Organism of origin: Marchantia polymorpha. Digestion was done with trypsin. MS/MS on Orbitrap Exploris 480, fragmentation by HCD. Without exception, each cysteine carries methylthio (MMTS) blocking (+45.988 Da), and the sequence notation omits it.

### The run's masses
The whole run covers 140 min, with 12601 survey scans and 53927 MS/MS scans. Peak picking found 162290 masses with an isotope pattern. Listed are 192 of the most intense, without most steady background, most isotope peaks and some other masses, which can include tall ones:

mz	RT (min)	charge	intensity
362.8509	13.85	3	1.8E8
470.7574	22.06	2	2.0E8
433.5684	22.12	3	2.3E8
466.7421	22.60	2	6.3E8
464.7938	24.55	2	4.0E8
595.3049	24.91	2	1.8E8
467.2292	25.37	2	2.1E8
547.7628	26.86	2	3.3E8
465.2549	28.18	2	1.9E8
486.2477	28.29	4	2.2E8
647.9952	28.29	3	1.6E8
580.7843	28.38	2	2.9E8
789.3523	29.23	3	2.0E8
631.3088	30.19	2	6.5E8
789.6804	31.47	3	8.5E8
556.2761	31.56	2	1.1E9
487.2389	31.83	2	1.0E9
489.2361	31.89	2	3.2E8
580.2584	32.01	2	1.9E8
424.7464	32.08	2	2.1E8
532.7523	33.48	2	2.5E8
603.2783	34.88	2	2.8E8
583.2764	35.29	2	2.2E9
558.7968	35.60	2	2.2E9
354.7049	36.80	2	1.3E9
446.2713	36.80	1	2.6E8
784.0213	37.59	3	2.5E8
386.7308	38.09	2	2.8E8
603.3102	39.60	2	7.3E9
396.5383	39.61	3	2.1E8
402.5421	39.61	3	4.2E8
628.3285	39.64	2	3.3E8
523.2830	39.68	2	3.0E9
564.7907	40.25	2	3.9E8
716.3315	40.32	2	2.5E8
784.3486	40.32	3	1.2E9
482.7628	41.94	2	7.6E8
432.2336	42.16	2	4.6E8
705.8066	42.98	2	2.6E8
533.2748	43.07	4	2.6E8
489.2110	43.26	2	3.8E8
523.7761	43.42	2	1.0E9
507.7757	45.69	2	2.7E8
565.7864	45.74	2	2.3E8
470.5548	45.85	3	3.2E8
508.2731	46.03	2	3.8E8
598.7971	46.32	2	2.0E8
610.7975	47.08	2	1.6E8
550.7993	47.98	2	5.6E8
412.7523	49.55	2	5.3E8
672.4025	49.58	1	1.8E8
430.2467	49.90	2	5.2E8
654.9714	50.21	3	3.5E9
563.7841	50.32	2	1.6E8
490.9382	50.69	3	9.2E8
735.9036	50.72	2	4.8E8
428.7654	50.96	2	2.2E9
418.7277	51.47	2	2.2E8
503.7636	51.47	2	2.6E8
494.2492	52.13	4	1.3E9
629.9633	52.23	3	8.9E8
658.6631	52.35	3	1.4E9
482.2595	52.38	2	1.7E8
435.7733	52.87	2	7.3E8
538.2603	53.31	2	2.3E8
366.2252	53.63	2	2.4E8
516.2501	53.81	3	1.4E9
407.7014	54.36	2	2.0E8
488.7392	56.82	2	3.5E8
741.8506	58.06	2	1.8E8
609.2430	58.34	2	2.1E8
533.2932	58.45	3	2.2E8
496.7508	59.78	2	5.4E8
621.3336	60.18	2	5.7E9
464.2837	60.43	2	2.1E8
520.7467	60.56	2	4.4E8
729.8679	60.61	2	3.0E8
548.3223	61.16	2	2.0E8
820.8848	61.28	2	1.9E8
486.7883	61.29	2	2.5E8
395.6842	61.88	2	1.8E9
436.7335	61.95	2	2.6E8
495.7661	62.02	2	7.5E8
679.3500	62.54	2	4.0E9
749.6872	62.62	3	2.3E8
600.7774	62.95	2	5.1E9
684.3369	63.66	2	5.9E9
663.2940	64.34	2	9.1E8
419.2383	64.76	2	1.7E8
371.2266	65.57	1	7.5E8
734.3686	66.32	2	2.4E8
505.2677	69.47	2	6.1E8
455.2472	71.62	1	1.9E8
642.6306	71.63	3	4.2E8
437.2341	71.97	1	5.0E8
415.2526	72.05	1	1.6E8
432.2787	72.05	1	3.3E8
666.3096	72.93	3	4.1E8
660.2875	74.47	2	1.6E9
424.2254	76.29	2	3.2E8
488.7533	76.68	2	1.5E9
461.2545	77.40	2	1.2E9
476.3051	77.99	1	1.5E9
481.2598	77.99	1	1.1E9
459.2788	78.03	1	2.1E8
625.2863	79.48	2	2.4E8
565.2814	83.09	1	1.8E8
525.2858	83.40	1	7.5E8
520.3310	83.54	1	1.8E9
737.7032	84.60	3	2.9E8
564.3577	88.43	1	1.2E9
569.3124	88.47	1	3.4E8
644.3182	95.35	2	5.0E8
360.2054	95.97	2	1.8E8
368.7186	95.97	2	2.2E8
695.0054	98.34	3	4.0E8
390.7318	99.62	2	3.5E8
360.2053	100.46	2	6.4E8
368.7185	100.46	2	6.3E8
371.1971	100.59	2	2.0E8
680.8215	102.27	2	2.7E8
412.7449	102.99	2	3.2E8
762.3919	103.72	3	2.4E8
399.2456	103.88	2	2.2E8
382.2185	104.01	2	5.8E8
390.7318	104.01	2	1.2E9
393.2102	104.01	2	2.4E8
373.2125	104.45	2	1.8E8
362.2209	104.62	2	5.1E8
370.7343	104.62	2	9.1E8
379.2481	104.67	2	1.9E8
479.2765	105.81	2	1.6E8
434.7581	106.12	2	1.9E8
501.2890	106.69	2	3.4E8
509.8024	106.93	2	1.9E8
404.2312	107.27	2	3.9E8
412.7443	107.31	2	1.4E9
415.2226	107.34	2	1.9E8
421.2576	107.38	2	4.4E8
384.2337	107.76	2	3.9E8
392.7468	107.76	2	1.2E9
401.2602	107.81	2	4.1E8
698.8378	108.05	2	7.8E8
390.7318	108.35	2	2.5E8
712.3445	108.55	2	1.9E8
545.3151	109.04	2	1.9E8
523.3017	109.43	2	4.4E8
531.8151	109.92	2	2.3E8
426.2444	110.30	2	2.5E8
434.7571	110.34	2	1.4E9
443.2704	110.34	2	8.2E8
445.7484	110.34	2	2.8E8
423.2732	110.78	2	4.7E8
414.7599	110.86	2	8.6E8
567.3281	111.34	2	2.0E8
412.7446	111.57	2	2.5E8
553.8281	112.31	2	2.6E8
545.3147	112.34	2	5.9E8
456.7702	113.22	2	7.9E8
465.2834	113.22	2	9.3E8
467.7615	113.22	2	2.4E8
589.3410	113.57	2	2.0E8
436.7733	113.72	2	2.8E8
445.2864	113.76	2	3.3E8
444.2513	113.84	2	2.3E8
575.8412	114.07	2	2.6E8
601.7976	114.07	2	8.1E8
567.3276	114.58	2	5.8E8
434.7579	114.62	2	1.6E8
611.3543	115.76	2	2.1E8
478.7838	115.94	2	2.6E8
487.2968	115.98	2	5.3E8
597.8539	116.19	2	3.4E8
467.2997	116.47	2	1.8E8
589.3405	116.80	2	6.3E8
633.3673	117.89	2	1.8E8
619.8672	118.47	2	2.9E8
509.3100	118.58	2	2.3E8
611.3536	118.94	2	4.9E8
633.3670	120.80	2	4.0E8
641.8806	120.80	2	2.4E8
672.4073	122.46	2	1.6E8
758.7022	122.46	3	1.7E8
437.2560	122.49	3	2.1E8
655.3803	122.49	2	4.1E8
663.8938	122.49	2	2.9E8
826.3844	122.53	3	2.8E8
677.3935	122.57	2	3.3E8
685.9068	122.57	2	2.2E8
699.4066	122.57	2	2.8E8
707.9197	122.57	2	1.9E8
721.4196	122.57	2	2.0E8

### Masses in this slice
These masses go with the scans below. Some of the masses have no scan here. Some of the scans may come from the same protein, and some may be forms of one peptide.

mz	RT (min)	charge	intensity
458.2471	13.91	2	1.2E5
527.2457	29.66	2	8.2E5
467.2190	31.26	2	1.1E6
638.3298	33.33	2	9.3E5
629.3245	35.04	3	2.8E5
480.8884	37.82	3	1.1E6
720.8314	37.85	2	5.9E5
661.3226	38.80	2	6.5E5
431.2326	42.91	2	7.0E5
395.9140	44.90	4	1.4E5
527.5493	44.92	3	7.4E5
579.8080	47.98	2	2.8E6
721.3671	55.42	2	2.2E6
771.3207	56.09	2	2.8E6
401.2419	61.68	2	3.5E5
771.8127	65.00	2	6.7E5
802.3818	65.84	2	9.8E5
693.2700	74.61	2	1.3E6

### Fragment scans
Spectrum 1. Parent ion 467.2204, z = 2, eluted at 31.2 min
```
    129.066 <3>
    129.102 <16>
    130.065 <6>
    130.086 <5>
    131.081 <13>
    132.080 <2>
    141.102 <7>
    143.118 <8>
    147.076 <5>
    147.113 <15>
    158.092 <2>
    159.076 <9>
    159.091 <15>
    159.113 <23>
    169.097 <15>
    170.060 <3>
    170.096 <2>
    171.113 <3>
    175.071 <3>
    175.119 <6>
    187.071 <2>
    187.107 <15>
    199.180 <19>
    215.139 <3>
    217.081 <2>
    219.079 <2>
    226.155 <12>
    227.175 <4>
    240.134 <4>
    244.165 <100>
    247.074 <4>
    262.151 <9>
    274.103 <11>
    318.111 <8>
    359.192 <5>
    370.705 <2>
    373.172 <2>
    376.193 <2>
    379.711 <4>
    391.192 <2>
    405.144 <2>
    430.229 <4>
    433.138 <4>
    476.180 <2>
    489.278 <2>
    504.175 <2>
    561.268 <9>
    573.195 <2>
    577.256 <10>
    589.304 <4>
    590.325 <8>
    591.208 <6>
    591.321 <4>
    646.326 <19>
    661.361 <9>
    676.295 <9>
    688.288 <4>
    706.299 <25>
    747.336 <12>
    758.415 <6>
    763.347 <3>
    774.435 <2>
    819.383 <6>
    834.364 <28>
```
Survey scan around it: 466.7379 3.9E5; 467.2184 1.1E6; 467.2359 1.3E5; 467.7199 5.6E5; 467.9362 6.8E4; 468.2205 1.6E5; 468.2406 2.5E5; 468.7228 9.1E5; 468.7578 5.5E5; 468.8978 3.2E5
Candidate sequences:
1. VSADMADPK | 0.99
Matched peaks: y1-H2O (129.102), y1-NH3 (130.086), internal-SA-CO (131.081), y1 (147.113), internal-SA (159.076), a2 (159.113), b2-H2O (169.097), internal-AD (187.071), b2 (187.107), internal-DM-CO (219.079), y2-H2O (226.155), b3-H2O (240.134), y2 (244.165), internal-DM (247.074), internal-SAD (274.103), internal-ADM (318.111), y3 (359.192), b4 (373.172), internal-SADM (405.144), y4 (430.229), internal-DMAD (433.138), y5 (561.268), y6 (676.295), y7 (747.336), y8 (834.364)

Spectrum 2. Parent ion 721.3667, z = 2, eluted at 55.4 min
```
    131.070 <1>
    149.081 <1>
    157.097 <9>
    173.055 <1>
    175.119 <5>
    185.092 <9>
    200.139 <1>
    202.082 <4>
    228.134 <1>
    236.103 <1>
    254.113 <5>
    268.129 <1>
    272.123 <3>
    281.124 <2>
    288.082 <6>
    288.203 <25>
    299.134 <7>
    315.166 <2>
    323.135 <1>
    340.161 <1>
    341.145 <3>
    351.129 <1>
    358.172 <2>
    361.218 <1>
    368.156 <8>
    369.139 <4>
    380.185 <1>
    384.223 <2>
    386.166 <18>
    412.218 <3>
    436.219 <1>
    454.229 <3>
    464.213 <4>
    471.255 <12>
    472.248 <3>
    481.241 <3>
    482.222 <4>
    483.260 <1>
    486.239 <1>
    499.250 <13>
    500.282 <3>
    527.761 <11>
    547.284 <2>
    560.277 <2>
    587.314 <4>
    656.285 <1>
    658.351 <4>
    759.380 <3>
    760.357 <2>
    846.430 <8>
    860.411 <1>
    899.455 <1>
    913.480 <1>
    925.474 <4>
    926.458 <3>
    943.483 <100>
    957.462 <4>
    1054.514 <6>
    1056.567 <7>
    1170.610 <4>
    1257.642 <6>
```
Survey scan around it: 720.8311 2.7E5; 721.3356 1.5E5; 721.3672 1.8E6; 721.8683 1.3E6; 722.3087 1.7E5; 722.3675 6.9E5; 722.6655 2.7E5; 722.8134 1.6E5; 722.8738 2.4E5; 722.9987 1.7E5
Candidate sequences:
1. SPSNLPSTASPDLR | 0.99
Matched peaks: a2 (157.097), y1 (175.119), b2 (185.092), internal-NL-CO (200.139), internal-SN (202.082), internal-NL (228.134), b3-H2O (254.113), b3 (272.123), internal-PSN-H2O (281.124), y2 (288.203), internal-PSN (299.134), internal-SNL (315.166), a4 (358.172), b4-H2O (368.156), b4-NH3 (369.139), b4 (386.166), internal-PSNL (412.218), a5 (471.255), y9²⁺ (472.248), b5-H2O (481.241), b5-NH3 (482.222), y4-NH3 (483.260), b5 (499.250), y4 (500.282), y5 (587.314), y6 (658.351), y8 (846.430), y9-H2O (925.474), y9-NH3 (926.458), y9 (943.483), y10 (1056.567), y11 (1170.610), y12 (1257.642)

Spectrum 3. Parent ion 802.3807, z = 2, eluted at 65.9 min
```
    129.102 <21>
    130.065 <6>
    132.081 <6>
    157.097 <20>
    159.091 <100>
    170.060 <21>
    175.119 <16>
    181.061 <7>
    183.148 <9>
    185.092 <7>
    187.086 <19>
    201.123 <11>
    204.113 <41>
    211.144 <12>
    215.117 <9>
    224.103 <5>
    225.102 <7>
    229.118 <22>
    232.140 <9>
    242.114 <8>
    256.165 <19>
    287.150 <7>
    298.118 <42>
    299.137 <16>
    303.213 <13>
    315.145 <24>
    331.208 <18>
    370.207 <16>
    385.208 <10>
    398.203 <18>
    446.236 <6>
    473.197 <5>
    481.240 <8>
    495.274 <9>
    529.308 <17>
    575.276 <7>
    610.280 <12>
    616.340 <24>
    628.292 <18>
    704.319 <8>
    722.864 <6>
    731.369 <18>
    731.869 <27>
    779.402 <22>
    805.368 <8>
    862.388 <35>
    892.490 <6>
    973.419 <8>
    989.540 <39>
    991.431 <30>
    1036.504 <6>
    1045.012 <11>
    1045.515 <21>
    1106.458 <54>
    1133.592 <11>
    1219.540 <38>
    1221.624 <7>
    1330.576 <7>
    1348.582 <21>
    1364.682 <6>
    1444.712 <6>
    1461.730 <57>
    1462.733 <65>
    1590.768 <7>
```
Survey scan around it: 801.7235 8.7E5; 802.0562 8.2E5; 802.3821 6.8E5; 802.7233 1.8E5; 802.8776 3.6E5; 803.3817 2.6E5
Candidate sequences:
1. GVVELDEGTEEDVGR | 0.90
Matched peaks: a2 (129.102), b2 (157.097), y1 (175.119), y2 (232.140), b3 (256.165), y3 (331.208), b4 (385.208), y4 (446.236), y5 (575.276), y11²⁺ (610.280), y6 (704.319), y7 (805.368), y8 (862.388), y9-H2O (973.419), y9 (991.431), y10 (1106.458), y11 (1219.540), y12-H2O (1330.576), y12 (1348.582)

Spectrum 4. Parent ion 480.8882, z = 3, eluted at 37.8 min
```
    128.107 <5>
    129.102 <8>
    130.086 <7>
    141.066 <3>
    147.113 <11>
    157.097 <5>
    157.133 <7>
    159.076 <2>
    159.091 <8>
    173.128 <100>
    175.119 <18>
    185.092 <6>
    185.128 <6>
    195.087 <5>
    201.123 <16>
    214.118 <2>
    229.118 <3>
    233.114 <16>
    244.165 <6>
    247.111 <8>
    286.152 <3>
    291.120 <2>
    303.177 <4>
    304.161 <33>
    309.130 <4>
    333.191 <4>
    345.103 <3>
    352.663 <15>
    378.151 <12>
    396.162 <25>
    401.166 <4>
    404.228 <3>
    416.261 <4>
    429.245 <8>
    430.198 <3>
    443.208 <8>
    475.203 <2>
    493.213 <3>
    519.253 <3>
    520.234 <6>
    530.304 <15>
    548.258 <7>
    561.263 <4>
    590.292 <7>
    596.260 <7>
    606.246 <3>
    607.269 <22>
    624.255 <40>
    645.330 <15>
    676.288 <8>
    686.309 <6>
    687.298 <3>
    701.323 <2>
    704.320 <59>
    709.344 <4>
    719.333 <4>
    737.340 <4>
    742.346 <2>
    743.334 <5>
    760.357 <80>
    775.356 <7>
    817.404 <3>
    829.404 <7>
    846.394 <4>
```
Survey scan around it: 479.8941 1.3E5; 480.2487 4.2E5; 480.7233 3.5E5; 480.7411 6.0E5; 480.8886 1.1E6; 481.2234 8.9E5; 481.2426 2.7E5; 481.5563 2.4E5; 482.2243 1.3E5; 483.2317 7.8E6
Candidate sequences:
1. HGNSPMLPSTDER | 0.99
Matched peaks: y1 (175.119), b2 (195.087), b5²⁺ (247.111), y2-H2O (286.152), b3-H2O (291.120), y2 (304.161), b3 (309.130), y6²⁺ (352.663), b4-H2O (378.151), b4 (396.162), internal-PSTD (401.166), b5-H2O (475.203), b5 (493.213), y4 (520.234), a6 (596.260), b6-H2O (606.246), y5 (607.269), b6 (624.255), y6-H2O (686.309), y6-NH3 (687.298), y6 (704.320), a7 (709.344), b7-H2O (719.333), b7 (737.340), y7 (817.404)
Apparently also in the isolation window: LAVDADEAR/2 at m/z 480.24, with b2 (185.128), y5 (561.263), y6 (676.288), y7 (775.356), y8 (846.394)

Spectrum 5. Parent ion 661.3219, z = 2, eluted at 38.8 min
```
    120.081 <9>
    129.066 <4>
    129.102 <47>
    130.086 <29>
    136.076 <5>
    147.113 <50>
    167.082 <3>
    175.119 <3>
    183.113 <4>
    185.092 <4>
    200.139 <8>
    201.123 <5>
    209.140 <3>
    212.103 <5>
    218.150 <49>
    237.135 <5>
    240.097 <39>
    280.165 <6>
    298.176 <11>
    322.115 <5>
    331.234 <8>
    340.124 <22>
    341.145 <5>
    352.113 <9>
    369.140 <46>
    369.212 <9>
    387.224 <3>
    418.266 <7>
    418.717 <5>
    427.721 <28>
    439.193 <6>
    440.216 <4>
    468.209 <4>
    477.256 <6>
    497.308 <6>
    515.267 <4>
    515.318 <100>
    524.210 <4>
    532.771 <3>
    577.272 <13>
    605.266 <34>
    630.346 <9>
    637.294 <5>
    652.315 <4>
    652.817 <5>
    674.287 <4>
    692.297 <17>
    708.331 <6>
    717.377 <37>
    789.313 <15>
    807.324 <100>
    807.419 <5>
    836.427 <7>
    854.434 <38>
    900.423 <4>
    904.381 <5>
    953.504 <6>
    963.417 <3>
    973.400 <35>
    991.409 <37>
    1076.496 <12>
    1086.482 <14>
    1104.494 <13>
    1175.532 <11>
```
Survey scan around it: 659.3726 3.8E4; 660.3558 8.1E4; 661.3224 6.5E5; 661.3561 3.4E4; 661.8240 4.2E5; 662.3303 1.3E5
Candidate sequences:
1. (pyro)-QQEVHSDPSLAK | 0.99
Matched peaks: y1-H2O (129.102), y1-NH3 (130.086), y1 (147.113), internal-PS-H2O (167.082), internal-PS (185.092), y2-H2O (200.139), y2-NH3 (201.123), internal-VH-CO (209.140), a2 (212.103), y2 (218.150), internal-VH (237.135), b2 (240.097), internal-PSL-H2O (280.165), internal-PSL (298.176), internal-HSD-H2O (322.115), y3 (331.234), internal-HSD (340.124), a3 (341.145), b3-NH3 (352.113), b3 (369.140), internal-PSLA (369.212), y4 (418.266), y8-H2O²⁺ (418.717), y8²⁺ (427.721), internal-VHSD (439.193), a4 (440.216), b4 (468.209), y9²⁺ (477.256), y5-H2O (497.308), y5 (515.318), y10-H2O²⁺ (532.771), a5 (577.272), b5 (605.266), y6 (630.346), precursor-H2O²⁺ (652.315), precursor-H2O²⁺ M+1 (652.817), b6-H2O (674.287), b6 (692.297), y7 (717.377), b7-H2O (789.313), b7 (807.324), y8-H2O (836.427), y8 (854.434), b8 (904.381), y9 (953.504), a9 (963.417), b9-H2O (973.400), b9 (991.409), a10 (1076.496), b10-H2O (1086.482), b10 (1104.494), b11 (1175.532)

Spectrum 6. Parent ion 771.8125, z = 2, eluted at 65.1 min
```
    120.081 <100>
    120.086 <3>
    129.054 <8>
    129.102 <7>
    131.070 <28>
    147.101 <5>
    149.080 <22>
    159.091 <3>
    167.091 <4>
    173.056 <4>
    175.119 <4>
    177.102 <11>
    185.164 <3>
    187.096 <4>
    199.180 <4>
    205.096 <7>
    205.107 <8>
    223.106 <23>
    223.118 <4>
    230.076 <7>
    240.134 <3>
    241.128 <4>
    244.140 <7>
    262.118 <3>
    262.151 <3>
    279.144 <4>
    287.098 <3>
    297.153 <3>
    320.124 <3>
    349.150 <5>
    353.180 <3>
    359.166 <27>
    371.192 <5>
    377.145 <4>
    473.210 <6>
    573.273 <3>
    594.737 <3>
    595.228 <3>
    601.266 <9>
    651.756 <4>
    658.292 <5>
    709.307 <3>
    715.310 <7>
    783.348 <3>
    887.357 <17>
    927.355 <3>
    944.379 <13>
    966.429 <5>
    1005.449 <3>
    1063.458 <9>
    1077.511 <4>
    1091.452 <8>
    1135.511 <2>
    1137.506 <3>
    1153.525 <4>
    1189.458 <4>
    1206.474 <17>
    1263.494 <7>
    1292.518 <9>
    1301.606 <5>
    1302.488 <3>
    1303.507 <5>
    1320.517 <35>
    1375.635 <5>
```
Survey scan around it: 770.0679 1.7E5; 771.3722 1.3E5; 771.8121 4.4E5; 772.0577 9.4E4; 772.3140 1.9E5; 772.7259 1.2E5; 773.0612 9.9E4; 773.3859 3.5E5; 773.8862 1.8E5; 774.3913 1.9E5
Candidate sequences:
1. RSN(deam)NQGGGDGFDGGFG | 0.85
2. RSNN(deam)QGGGDGFDGGFG | 0.15
The doubt is over which residue is modified.
Matched peaks for the first candidate: imm. F (120.081), internal-GD (173.056), y2-H2O (205.096), y2 (223.106), internal-N(deam)N (230.076), b2 (244.140), y3-H2O (262.118), internal-GGGD (287.098), internal-DGF (320.124), b3 (359.166), internal-GDGF (377.145), b4 (473.210), a5 (573.273), b12-H2O²⁺ (594.737), b12-NH3²⁺ (595.228), b5 (601.266), b14-H2O²⁺ (651.756), b6 (658.292), b7 (715.310), b9 (887.357), b10-NH3 (927.355), b10 (944.379), a11 (1063.458), b11 (1091.452), b12-NH3 (1189.458), b12 (1206.474), b13 (1263.494), a14 (1292.518), b14 (1320.517)

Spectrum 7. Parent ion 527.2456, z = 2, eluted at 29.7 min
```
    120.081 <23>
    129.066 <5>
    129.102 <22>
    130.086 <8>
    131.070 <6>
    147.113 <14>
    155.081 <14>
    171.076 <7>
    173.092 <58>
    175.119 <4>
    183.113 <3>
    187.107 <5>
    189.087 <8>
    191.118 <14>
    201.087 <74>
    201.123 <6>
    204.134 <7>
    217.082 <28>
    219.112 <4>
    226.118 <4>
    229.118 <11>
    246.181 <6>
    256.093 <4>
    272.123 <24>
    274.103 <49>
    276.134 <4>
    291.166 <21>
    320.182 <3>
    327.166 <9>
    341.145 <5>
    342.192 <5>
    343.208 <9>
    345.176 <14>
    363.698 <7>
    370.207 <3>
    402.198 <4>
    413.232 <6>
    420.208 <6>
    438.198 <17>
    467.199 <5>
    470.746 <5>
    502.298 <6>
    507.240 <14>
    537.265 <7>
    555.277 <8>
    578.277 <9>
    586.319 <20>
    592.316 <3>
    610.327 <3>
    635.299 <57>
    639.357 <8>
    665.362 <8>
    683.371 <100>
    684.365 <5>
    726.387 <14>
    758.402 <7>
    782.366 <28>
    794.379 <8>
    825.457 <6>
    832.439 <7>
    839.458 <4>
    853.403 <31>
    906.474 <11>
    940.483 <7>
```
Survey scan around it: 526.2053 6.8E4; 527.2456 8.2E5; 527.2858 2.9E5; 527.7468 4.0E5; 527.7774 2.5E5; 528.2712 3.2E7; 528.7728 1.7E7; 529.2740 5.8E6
Candidate sequences:
1. AEAFGASESGK | 0.99
Matched peaks: imm. F (120.081), internal-GA (129.066), y1-H2O (129.102), y1-NH3 (130.086), y1 (147.113), a2 (173.092), y2-NH3 (187.107), internal-SE-CO (189.087), internal-AF-CO (191.118), b2 (201.087), y2 (204.134), internal-SE (217.082), internal-AF (219.112), internal-ESG-H2O (256.093), b3 (272.123), internal-ESG (274.103), internal-AFG (276.134), y3 (291.166), y4-H2O (402.198), y4 (420.208), y5 (507.240), y6 (578.277), y7 (635.299), y8 (782.366), y9 (853.403)

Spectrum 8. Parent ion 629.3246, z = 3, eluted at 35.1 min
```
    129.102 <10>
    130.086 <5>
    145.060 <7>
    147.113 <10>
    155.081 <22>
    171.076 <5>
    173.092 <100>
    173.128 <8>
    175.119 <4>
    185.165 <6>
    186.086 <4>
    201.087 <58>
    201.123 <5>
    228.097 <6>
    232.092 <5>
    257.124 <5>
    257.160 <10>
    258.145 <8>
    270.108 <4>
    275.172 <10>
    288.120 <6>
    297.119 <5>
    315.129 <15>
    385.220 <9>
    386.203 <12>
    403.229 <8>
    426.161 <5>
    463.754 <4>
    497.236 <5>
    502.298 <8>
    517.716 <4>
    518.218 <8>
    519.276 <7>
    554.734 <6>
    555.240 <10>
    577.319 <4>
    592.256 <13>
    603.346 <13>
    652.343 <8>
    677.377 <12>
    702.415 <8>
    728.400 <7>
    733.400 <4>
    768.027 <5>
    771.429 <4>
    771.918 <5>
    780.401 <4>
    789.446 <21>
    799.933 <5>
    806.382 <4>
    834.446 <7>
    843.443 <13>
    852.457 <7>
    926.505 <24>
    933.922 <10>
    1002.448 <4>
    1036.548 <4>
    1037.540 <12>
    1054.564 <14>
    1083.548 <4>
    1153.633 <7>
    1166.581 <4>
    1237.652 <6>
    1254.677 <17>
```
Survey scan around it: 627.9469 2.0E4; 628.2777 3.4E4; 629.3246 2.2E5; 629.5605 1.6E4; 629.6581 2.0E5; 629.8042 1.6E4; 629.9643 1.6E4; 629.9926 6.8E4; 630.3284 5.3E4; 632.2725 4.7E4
Candidate sequences:
1. AESGSTVTVQHSVTVQQK | 0.99
Matched peaks: y1-H2O (129.102), y1-NH3 (130.086), internal-SG (145.060), y1 (147.113), a2 (173.092), internal-TV-CO (173.128), b2 (201.087), internal-TV (201.123), internal-SGS (232.092), internal-QQ (257.124), y2-H2O (257.160), y2-NH3 (258.145), b3-H2O (270.108), y2 (275.172), b3 (288.120), y3-H2O (385.220), y3-NH3 (386.203), y3 (403.229), y8²⁺ (463.754), y4 (502.298), y9-NH3²⁺ (519.276), y10²⁺ (577.319), y5 (603.346), y12²⁺ (677.377), y6 (702.415), y7 (789.446), y15²⁺ (799.933), y16-H2O²⁺ (834.446), y16²⁺ (843.443), y8 (926.505), y9-H2O (1036.548), y9-NH3 (1037.540), y9 (1054.564), y10 (1153.633), y11-NH3 (1237.652), y11 (1254.677)

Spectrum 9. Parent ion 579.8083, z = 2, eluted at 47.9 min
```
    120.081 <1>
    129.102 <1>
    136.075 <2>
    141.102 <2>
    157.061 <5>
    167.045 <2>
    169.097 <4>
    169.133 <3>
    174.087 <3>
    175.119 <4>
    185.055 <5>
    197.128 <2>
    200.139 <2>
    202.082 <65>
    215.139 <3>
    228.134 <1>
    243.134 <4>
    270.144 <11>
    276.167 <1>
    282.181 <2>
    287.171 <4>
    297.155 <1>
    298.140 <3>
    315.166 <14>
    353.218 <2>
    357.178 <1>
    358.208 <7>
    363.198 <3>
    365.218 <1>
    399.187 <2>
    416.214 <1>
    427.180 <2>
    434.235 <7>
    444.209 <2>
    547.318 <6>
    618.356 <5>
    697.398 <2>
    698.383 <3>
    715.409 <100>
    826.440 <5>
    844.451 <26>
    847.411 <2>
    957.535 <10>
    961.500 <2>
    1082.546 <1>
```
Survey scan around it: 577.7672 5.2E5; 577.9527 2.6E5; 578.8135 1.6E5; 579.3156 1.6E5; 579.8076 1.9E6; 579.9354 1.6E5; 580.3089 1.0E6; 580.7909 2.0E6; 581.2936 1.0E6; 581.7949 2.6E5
Candidate sequences:
1. SNIEPALASTR | 0.99
Matched peaks: internal-PA-CO (141.102), internal-PA (169.097), a2 (174.087), y1 (175.119), b2-NH3 (185.055), internal-NI-CO (200.139), b2 (202.082), internal-IE-CO (215.139), internal-NI (228.134), internal-IE (243.134), y2 (276.167), internal-PAL (282.181), a3 (287.171), b3-H2O (297.155), b3-NH3 (298.140), b3 (315.166), internal-PALA (353.218), internal-NIE (357.178), y7²⁺ (358.208), y3 (363.198), a4 (416.214), b4-NH3 (427.180), y4 (434.235), b4 (444.209), y5 (547.318), y6 (618.356), y7-H2O (697.398), y7-NH3 (698.383), y7 (715.409), y8-H2O (826.440), y8 (844.451), y9 (957.535)

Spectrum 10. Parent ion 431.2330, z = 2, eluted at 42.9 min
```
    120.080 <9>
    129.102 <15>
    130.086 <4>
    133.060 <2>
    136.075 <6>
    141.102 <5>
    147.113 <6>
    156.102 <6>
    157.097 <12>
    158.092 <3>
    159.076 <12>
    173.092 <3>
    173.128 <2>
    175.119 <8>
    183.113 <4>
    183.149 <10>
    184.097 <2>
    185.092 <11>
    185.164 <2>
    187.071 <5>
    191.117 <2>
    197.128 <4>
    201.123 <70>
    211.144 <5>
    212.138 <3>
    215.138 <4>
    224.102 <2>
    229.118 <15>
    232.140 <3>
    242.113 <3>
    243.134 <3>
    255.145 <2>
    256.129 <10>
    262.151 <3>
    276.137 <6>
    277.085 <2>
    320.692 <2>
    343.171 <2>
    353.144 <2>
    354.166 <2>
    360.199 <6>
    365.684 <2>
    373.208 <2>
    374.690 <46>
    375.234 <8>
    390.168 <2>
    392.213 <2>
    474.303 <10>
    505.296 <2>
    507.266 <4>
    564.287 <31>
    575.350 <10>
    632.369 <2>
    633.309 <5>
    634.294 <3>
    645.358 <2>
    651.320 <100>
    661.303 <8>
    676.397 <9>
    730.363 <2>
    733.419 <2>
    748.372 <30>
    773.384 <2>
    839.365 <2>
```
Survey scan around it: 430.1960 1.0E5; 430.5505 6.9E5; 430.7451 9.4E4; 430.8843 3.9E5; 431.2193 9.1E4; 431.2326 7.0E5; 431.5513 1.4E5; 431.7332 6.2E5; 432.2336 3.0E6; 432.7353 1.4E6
Candidate sequences:
1. LPSGFQGR | 0.99
Matched peaks: imm. F (120.080), internal-PS-CO (157.097), y1-NH3 (158.092), y1 (175.119), a2 (183.149), internal-PS (185.092), b2 (211.144), internal-PSG-H2O (224.102), y2 (232.140), internal-PSG (242.113), y3-NH3 (343.171), y3 (360.199), y7-H2O²⁺ (365.684), y7²⁺ (374.690), y4 (507.266), y5 (564.287), y6-H2O (633.309), y6-NH3 (634.294), y6 (651.320), y7-H2O (730.363), y7 (748.372)

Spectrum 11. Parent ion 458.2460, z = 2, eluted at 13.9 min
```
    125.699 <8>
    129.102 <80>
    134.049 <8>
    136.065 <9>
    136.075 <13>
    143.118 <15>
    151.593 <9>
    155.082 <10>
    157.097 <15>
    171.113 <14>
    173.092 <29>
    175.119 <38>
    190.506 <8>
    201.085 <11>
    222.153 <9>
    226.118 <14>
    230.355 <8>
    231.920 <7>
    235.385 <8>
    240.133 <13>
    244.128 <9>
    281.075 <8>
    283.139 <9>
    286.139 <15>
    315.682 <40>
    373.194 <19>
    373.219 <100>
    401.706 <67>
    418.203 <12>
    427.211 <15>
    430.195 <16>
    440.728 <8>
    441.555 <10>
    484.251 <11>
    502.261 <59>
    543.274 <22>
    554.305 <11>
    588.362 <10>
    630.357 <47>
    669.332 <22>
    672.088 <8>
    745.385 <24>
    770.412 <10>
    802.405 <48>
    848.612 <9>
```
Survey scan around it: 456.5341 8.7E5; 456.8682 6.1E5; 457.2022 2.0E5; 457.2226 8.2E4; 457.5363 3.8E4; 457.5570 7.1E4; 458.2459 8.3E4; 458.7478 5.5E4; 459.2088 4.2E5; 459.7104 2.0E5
Candidate sequences:
1. LGDKEPTR | 0.99
Matched peaks: a2 (143.118), b2 (171.113), y1 (175.119), internal-DK (244.128), b3 (286.139), y5²⁺ (315.682), y6²⁺ (373.194), y3 (373.219), y7²⁺ (401.706), internal-GDKE (430.195), y4-H2O (484.251), y4 (502.261), b5 (543.274), y5 (630.357), y6 (745.385), y7 (802.405)

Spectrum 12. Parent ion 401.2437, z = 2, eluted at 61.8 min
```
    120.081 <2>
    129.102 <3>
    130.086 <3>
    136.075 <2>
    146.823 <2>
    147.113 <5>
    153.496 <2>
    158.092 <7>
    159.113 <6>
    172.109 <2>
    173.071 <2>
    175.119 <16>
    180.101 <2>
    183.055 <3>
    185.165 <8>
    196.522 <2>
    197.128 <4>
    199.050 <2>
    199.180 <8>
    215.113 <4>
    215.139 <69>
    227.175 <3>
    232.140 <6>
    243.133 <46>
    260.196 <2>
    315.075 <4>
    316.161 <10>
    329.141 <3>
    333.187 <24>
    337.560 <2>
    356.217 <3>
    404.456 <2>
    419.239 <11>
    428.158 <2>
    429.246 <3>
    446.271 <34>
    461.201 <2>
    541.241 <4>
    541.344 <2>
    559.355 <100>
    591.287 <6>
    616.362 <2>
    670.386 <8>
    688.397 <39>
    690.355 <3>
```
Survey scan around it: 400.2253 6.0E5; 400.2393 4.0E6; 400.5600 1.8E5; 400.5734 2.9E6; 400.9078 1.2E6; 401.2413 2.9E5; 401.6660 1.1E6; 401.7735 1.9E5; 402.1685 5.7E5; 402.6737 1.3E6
Candidate sequences:
1. LELLTGR | 0.70
2. LELITGR | 0.20
The sequence fits with Ile and with Leu.
Matched peaks for the first candidate: y1-NH3 (158.092), y1 (175.119), internal-LL-CO (199.180), y2-NH3 (215.113), a2 (215.139), internal-LL (227.175), y2 (232.140), b2 (243.133), y3-NH3 (316.161), y3 (333.187), b3 (356.217), y4-NH3 (429.246), y4 (446.271), y5-H2O (541.344), y5 (559.355), y6-H2O (670.386), y6 (688.397)

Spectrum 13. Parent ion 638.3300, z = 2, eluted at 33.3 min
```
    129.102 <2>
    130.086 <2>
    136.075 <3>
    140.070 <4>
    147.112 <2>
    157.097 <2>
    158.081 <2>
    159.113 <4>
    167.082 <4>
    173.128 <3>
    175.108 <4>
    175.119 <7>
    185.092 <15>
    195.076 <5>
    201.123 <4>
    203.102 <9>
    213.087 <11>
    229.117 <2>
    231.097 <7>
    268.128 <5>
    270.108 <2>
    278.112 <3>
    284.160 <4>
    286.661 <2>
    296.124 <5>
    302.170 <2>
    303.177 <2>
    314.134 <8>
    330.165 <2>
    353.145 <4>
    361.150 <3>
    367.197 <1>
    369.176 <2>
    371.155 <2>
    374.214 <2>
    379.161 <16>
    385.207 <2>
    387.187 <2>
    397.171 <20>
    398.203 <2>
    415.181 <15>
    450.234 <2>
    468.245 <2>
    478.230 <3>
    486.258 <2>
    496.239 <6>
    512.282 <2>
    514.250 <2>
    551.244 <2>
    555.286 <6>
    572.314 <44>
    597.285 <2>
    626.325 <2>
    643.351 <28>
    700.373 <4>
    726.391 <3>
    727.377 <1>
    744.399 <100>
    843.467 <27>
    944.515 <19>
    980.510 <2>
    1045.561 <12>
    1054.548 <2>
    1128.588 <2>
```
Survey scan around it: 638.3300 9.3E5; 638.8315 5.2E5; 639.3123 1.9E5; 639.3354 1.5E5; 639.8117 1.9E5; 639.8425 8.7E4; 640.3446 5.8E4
Candidate sequences:
1. ETTTVTAPTAQR | 0.99
Matched peaks: internal-TV-CO (173.128), y1 (175.119), internal-TV (201.123), a2 (203.102), b2-H2O (213.087), b2 (231.097), internal-TTV-H2O (284.160), internal-TTV (302.170), y2 (303.177), b3-H2O (314.134), y3 (374.214), internal-PTAQ (398.203), b4-H2O (415.181), b5-H2O (514.250), y5-NH3 (555.286), y5 (572.314), y6-NH3 (626.325), y6 (643.351), y7-H2O (726.391), y7-NH3 (727.377), y7 (744.399), y8 (843.467), y9 (944.515), y10 (1045.561), y11-H2O (1128.588)

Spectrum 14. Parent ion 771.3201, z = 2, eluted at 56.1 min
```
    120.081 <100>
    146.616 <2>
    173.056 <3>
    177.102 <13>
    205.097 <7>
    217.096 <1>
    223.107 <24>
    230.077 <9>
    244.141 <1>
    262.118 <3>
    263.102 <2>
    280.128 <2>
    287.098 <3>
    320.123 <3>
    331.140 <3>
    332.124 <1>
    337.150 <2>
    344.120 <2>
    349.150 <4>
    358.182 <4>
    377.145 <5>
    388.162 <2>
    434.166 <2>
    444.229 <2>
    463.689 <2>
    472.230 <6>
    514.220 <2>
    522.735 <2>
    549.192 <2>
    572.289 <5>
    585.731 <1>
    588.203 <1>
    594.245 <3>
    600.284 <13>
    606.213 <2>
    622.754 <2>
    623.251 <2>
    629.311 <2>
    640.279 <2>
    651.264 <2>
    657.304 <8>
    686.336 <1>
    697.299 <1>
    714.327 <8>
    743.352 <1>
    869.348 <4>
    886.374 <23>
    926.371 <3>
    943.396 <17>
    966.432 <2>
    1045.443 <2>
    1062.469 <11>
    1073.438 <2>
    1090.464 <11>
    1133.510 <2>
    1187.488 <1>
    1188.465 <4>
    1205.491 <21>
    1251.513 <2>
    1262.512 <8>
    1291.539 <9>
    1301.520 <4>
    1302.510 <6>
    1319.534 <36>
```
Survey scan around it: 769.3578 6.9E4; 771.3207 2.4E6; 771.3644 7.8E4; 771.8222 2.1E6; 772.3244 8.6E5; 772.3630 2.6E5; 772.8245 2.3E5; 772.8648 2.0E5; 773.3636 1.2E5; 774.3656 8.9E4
Relative to scan 6, the neutral mass is about 0.98 Da lighter. Recurring here: scan 6's b2 and y2. Moved by the same mass: that scan's b3 to 358.182, b4 to 472.230, b5 to 600.284, b6 to 657.304, b7 to 714.327.
Candidate sequences:
1. RSNNQGGGDGFDGGFG | 0.99
Matched peaks: imm. F (120.081), internal-GD (173.056), y2-H2O (205.097), y2 (223.107), internal-GGD (230.077), b2 (244.141), y3-H2O (262.118), internal-FD (263.102), y3 (280.128), internal-GGGD (287.098), internal-DGF (320.123), y4 (337.150), b3 (358.182), internal-GDGF (377.145), y5-H2O (434.166), a4 (444.229), b10-NH3²⁺ (463.689), b4 (472.230), a5 (572.289), b12-H2O²⁺ (594.245), b5 (600.284), b13-H2O²⁺ (622.754), b13-NH3²⁺ (623.251), a6 (629.311), b6-NH3 (640.279), b14-H2O²⁺ (651.264), b6 (657.304), a7 (686.336), b7-NH3 (697.299), b7 (714.327), b9-NH3 (869.348), b9 (886.374), b10-NH3 (926.371), b10 (943.396), a11 (1062.469), b11-NH3 (1073.438), b11 (1090.464), b12-H2O (1187.488), b12-NH3 (1188.465), b12 (1205.491), b13 (1262.512), a14 (1291.539), b14-H2O (1301.520), b14-NH3 (1302.510), b14 (1319.534)

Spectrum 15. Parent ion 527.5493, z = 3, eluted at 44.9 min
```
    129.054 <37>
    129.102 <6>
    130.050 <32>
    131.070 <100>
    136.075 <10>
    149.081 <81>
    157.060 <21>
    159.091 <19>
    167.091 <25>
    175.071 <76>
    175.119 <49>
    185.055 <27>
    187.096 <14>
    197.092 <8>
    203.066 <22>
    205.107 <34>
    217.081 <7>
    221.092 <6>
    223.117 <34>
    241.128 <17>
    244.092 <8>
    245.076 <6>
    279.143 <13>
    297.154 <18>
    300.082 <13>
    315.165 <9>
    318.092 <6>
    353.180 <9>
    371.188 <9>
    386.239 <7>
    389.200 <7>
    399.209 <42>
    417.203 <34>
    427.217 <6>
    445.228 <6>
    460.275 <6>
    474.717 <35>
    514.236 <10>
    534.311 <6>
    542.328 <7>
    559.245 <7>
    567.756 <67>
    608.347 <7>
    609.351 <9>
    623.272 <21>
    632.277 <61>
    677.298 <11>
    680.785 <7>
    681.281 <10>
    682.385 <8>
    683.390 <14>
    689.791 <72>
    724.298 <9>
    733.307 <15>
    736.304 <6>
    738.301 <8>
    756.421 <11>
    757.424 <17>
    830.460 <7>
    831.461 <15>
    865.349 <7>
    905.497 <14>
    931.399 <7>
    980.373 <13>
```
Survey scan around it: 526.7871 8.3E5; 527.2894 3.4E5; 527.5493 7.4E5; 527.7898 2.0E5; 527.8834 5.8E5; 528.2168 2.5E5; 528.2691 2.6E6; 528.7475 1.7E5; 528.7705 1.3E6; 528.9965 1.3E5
Candidate sequences:
1. DSDEWDRYDSHR | 0.99
Matched peaks: imm. Y (136.075), imm. W (159.091), a2 (175.071), y1 (175.119), b2-H2O (185.055), b2 (203.066), internal-DE-CO (217.081), internal-DE (245.076), b3-H2O (300.082), b3 (318.092), y3 (399.209), y6²⁺ (417.203), y7²⁺ (474.717), y4 (514.236), y8-NH3²⁺ (559.245), y8²⁺ (567.756), y9-H2O²⁺ (623.272), y9²⁺ (632.277), y5 (677.298), y10-H2O²⁺ (680.785), y10-NH3²⁺ (681.281), y10²⁺ (689.791), y11-H2O²⁺ (724.298), y11²⁺ (733.307), y7-NH3 (931.399)

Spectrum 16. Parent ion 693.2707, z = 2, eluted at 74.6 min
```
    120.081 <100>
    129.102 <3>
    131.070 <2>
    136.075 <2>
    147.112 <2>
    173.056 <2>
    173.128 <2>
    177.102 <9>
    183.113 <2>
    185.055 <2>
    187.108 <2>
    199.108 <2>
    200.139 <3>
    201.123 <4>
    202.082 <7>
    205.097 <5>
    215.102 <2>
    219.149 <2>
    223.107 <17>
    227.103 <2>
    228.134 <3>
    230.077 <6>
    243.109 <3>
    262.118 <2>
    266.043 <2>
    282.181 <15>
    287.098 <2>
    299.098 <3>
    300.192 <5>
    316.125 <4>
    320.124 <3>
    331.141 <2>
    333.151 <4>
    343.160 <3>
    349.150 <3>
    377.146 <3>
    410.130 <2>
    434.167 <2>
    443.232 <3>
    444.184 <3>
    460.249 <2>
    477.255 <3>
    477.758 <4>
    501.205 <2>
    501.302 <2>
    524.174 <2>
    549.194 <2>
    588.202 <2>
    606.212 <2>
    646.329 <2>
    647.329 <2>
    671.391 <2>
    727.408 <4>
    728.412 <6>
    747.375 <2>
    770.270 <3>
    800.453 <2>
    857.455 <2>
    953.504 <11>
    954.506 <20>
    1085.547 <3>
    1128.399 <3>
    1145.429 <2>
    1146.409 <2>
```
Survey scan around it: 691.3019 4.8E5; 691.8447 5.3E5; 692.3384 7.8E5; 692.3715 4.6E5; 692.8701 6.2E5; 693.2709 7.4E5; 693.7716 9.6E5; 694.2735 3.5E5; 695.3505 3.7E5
Relative to scan 14, the neutral mass is about 156.10 Da lighter. Shared peaks include that scan's y2. Shifted by that mass: scan 14's b3 to 202.082 (b2 here), b4 to 316.125 (b3 here), b5 to 444.184 (b4 here), b6 to 501.205 (b5 here).
Candidate sequences:
1. SNNQGGGDGFDGGFG | 0.80
2. other | 0.20
Matched peaks: imm. F (120.081), internal-GD (173.056), b2-NH3 (185.055), b2 (202.082), y2-H2O (205.097), y2 (223.107), internal-GGD (230.077), internal-NQ (243.109), y3-H2O (262.118), internal-GGGD (287.098), b3-NH3 (299.098), b3 (316.125), internal-DGF (320.124), internal-GDGF (377.146), y5-H2O (434.167), b4 (444.184), b5 (501.205), b9-NH3 (770.270), b13-H2O (1145.429), b13-NH3 (1146.409)

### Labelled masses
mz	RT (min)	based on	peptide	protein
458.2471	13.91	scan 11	LGDKEPTR	ABC transporter domain-containing protein (A0A176VP08)
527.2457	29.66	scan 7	AEAFGASESGK	Uncharacterized protein (A0A176WSI4)
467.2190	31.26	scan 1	VSADMADPK	ABC transporter domain-containing protein (A0A176VP08)
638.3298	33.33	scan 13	ETTTVTAPTAQR	Kinesin motor domain-containing protein (A0A176WAZ4)
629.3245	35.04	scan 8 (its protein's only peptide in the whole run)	AESGSTVTVQHSVTVQQK	Mechanosensitive ion channel protein (A0A176W1G9) (rests on one peptide)
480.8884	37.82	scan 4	HGNSPMLPSTDER	non-specific serine/threonine protein kinase (A0AAF6B223)
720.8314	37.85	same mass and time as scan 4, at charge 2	HGNSPMLPSTDER	non-specific serine/threonine protein kinase (A0AAF6B223)
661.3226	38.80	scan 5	(pyro)-QQEVHSDPSLAK	Uncharacterized protein (A0A176WSI4)
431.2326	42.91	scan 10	LPSGFQGR	Kinesin motor domain-containing protein (A0A176WAZ4)
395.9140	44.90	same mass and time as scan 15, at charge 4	DSDEWDRYDSHR	non-specific serine/threonine protein kinase (A0AAF6B223)
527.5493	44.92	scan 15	DSDEWDRYDSHR	non-specific serine/threonine protein kinase (A0AAF6B223)
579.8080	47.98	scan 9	SNIEPALASTR	ABC transporter domain-containing protein (A0A176VP08)
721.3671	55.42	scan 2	SPSNLPSTASPDLR	non-specific serine/threonine protein kinase (A0AAF6B223)
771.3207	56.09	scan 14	RSNNQGGGDGFDGGFG	non-specific serine/threonine protein kinase (A0AAF6B223)
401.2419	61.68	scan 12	LELLTGR (I or L uncertain)	non-specific serine/threonine protein kinase (A0AAF6B223)
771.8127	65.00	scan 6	RSN(deam)NQGGGDGFDGGFG (site uncertain)	non-specific serine/threonine protein kinase (A0AAF6B223)
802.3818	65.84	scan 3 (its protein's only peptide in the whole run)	GVVELDEGTEEDVGR	Uncharacterized protein (A0A176W693) (rests on one peptide)
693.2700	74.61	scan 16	SNNQGGGDGFDGGFG (uncertain)	non-specific serine/threonine protein kinase (A0AAF6B223), if the peptide is right

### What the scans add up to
- Scans 1, 9 and 11: 3 peptides of ABC transporter domain-containing protein (AXG93_531s1170, A0A176VP08). These scans cover residues 188-198, 207-215 and 640-647 of its 654 residues.
- Scans 2, 4, 6, 12, 14 and 15: 5 peptides of non-specific serine/threonine protein kinase (Mp_3g18020, A0AAF6B223). These scans cover residues 296-302, 419-431, 445-458, 484-495 and 536-551 of its 551 residues. Scan 16 may belong here too.
- Scans 5 and 7: 2 peptides of Uncharacterized protein (AXG93_2841s1040, A0A176WSI4). These scans cover residues 535-546 and 798-808 of its 1530 residues.
- Scans 10 and 13: 2 peptides of Kinesin motor domain-containing protein (AXG93_3233s1070, A0A176WAZ4). These scans cover residues 782-793 and 888-895 of its 1337 residues.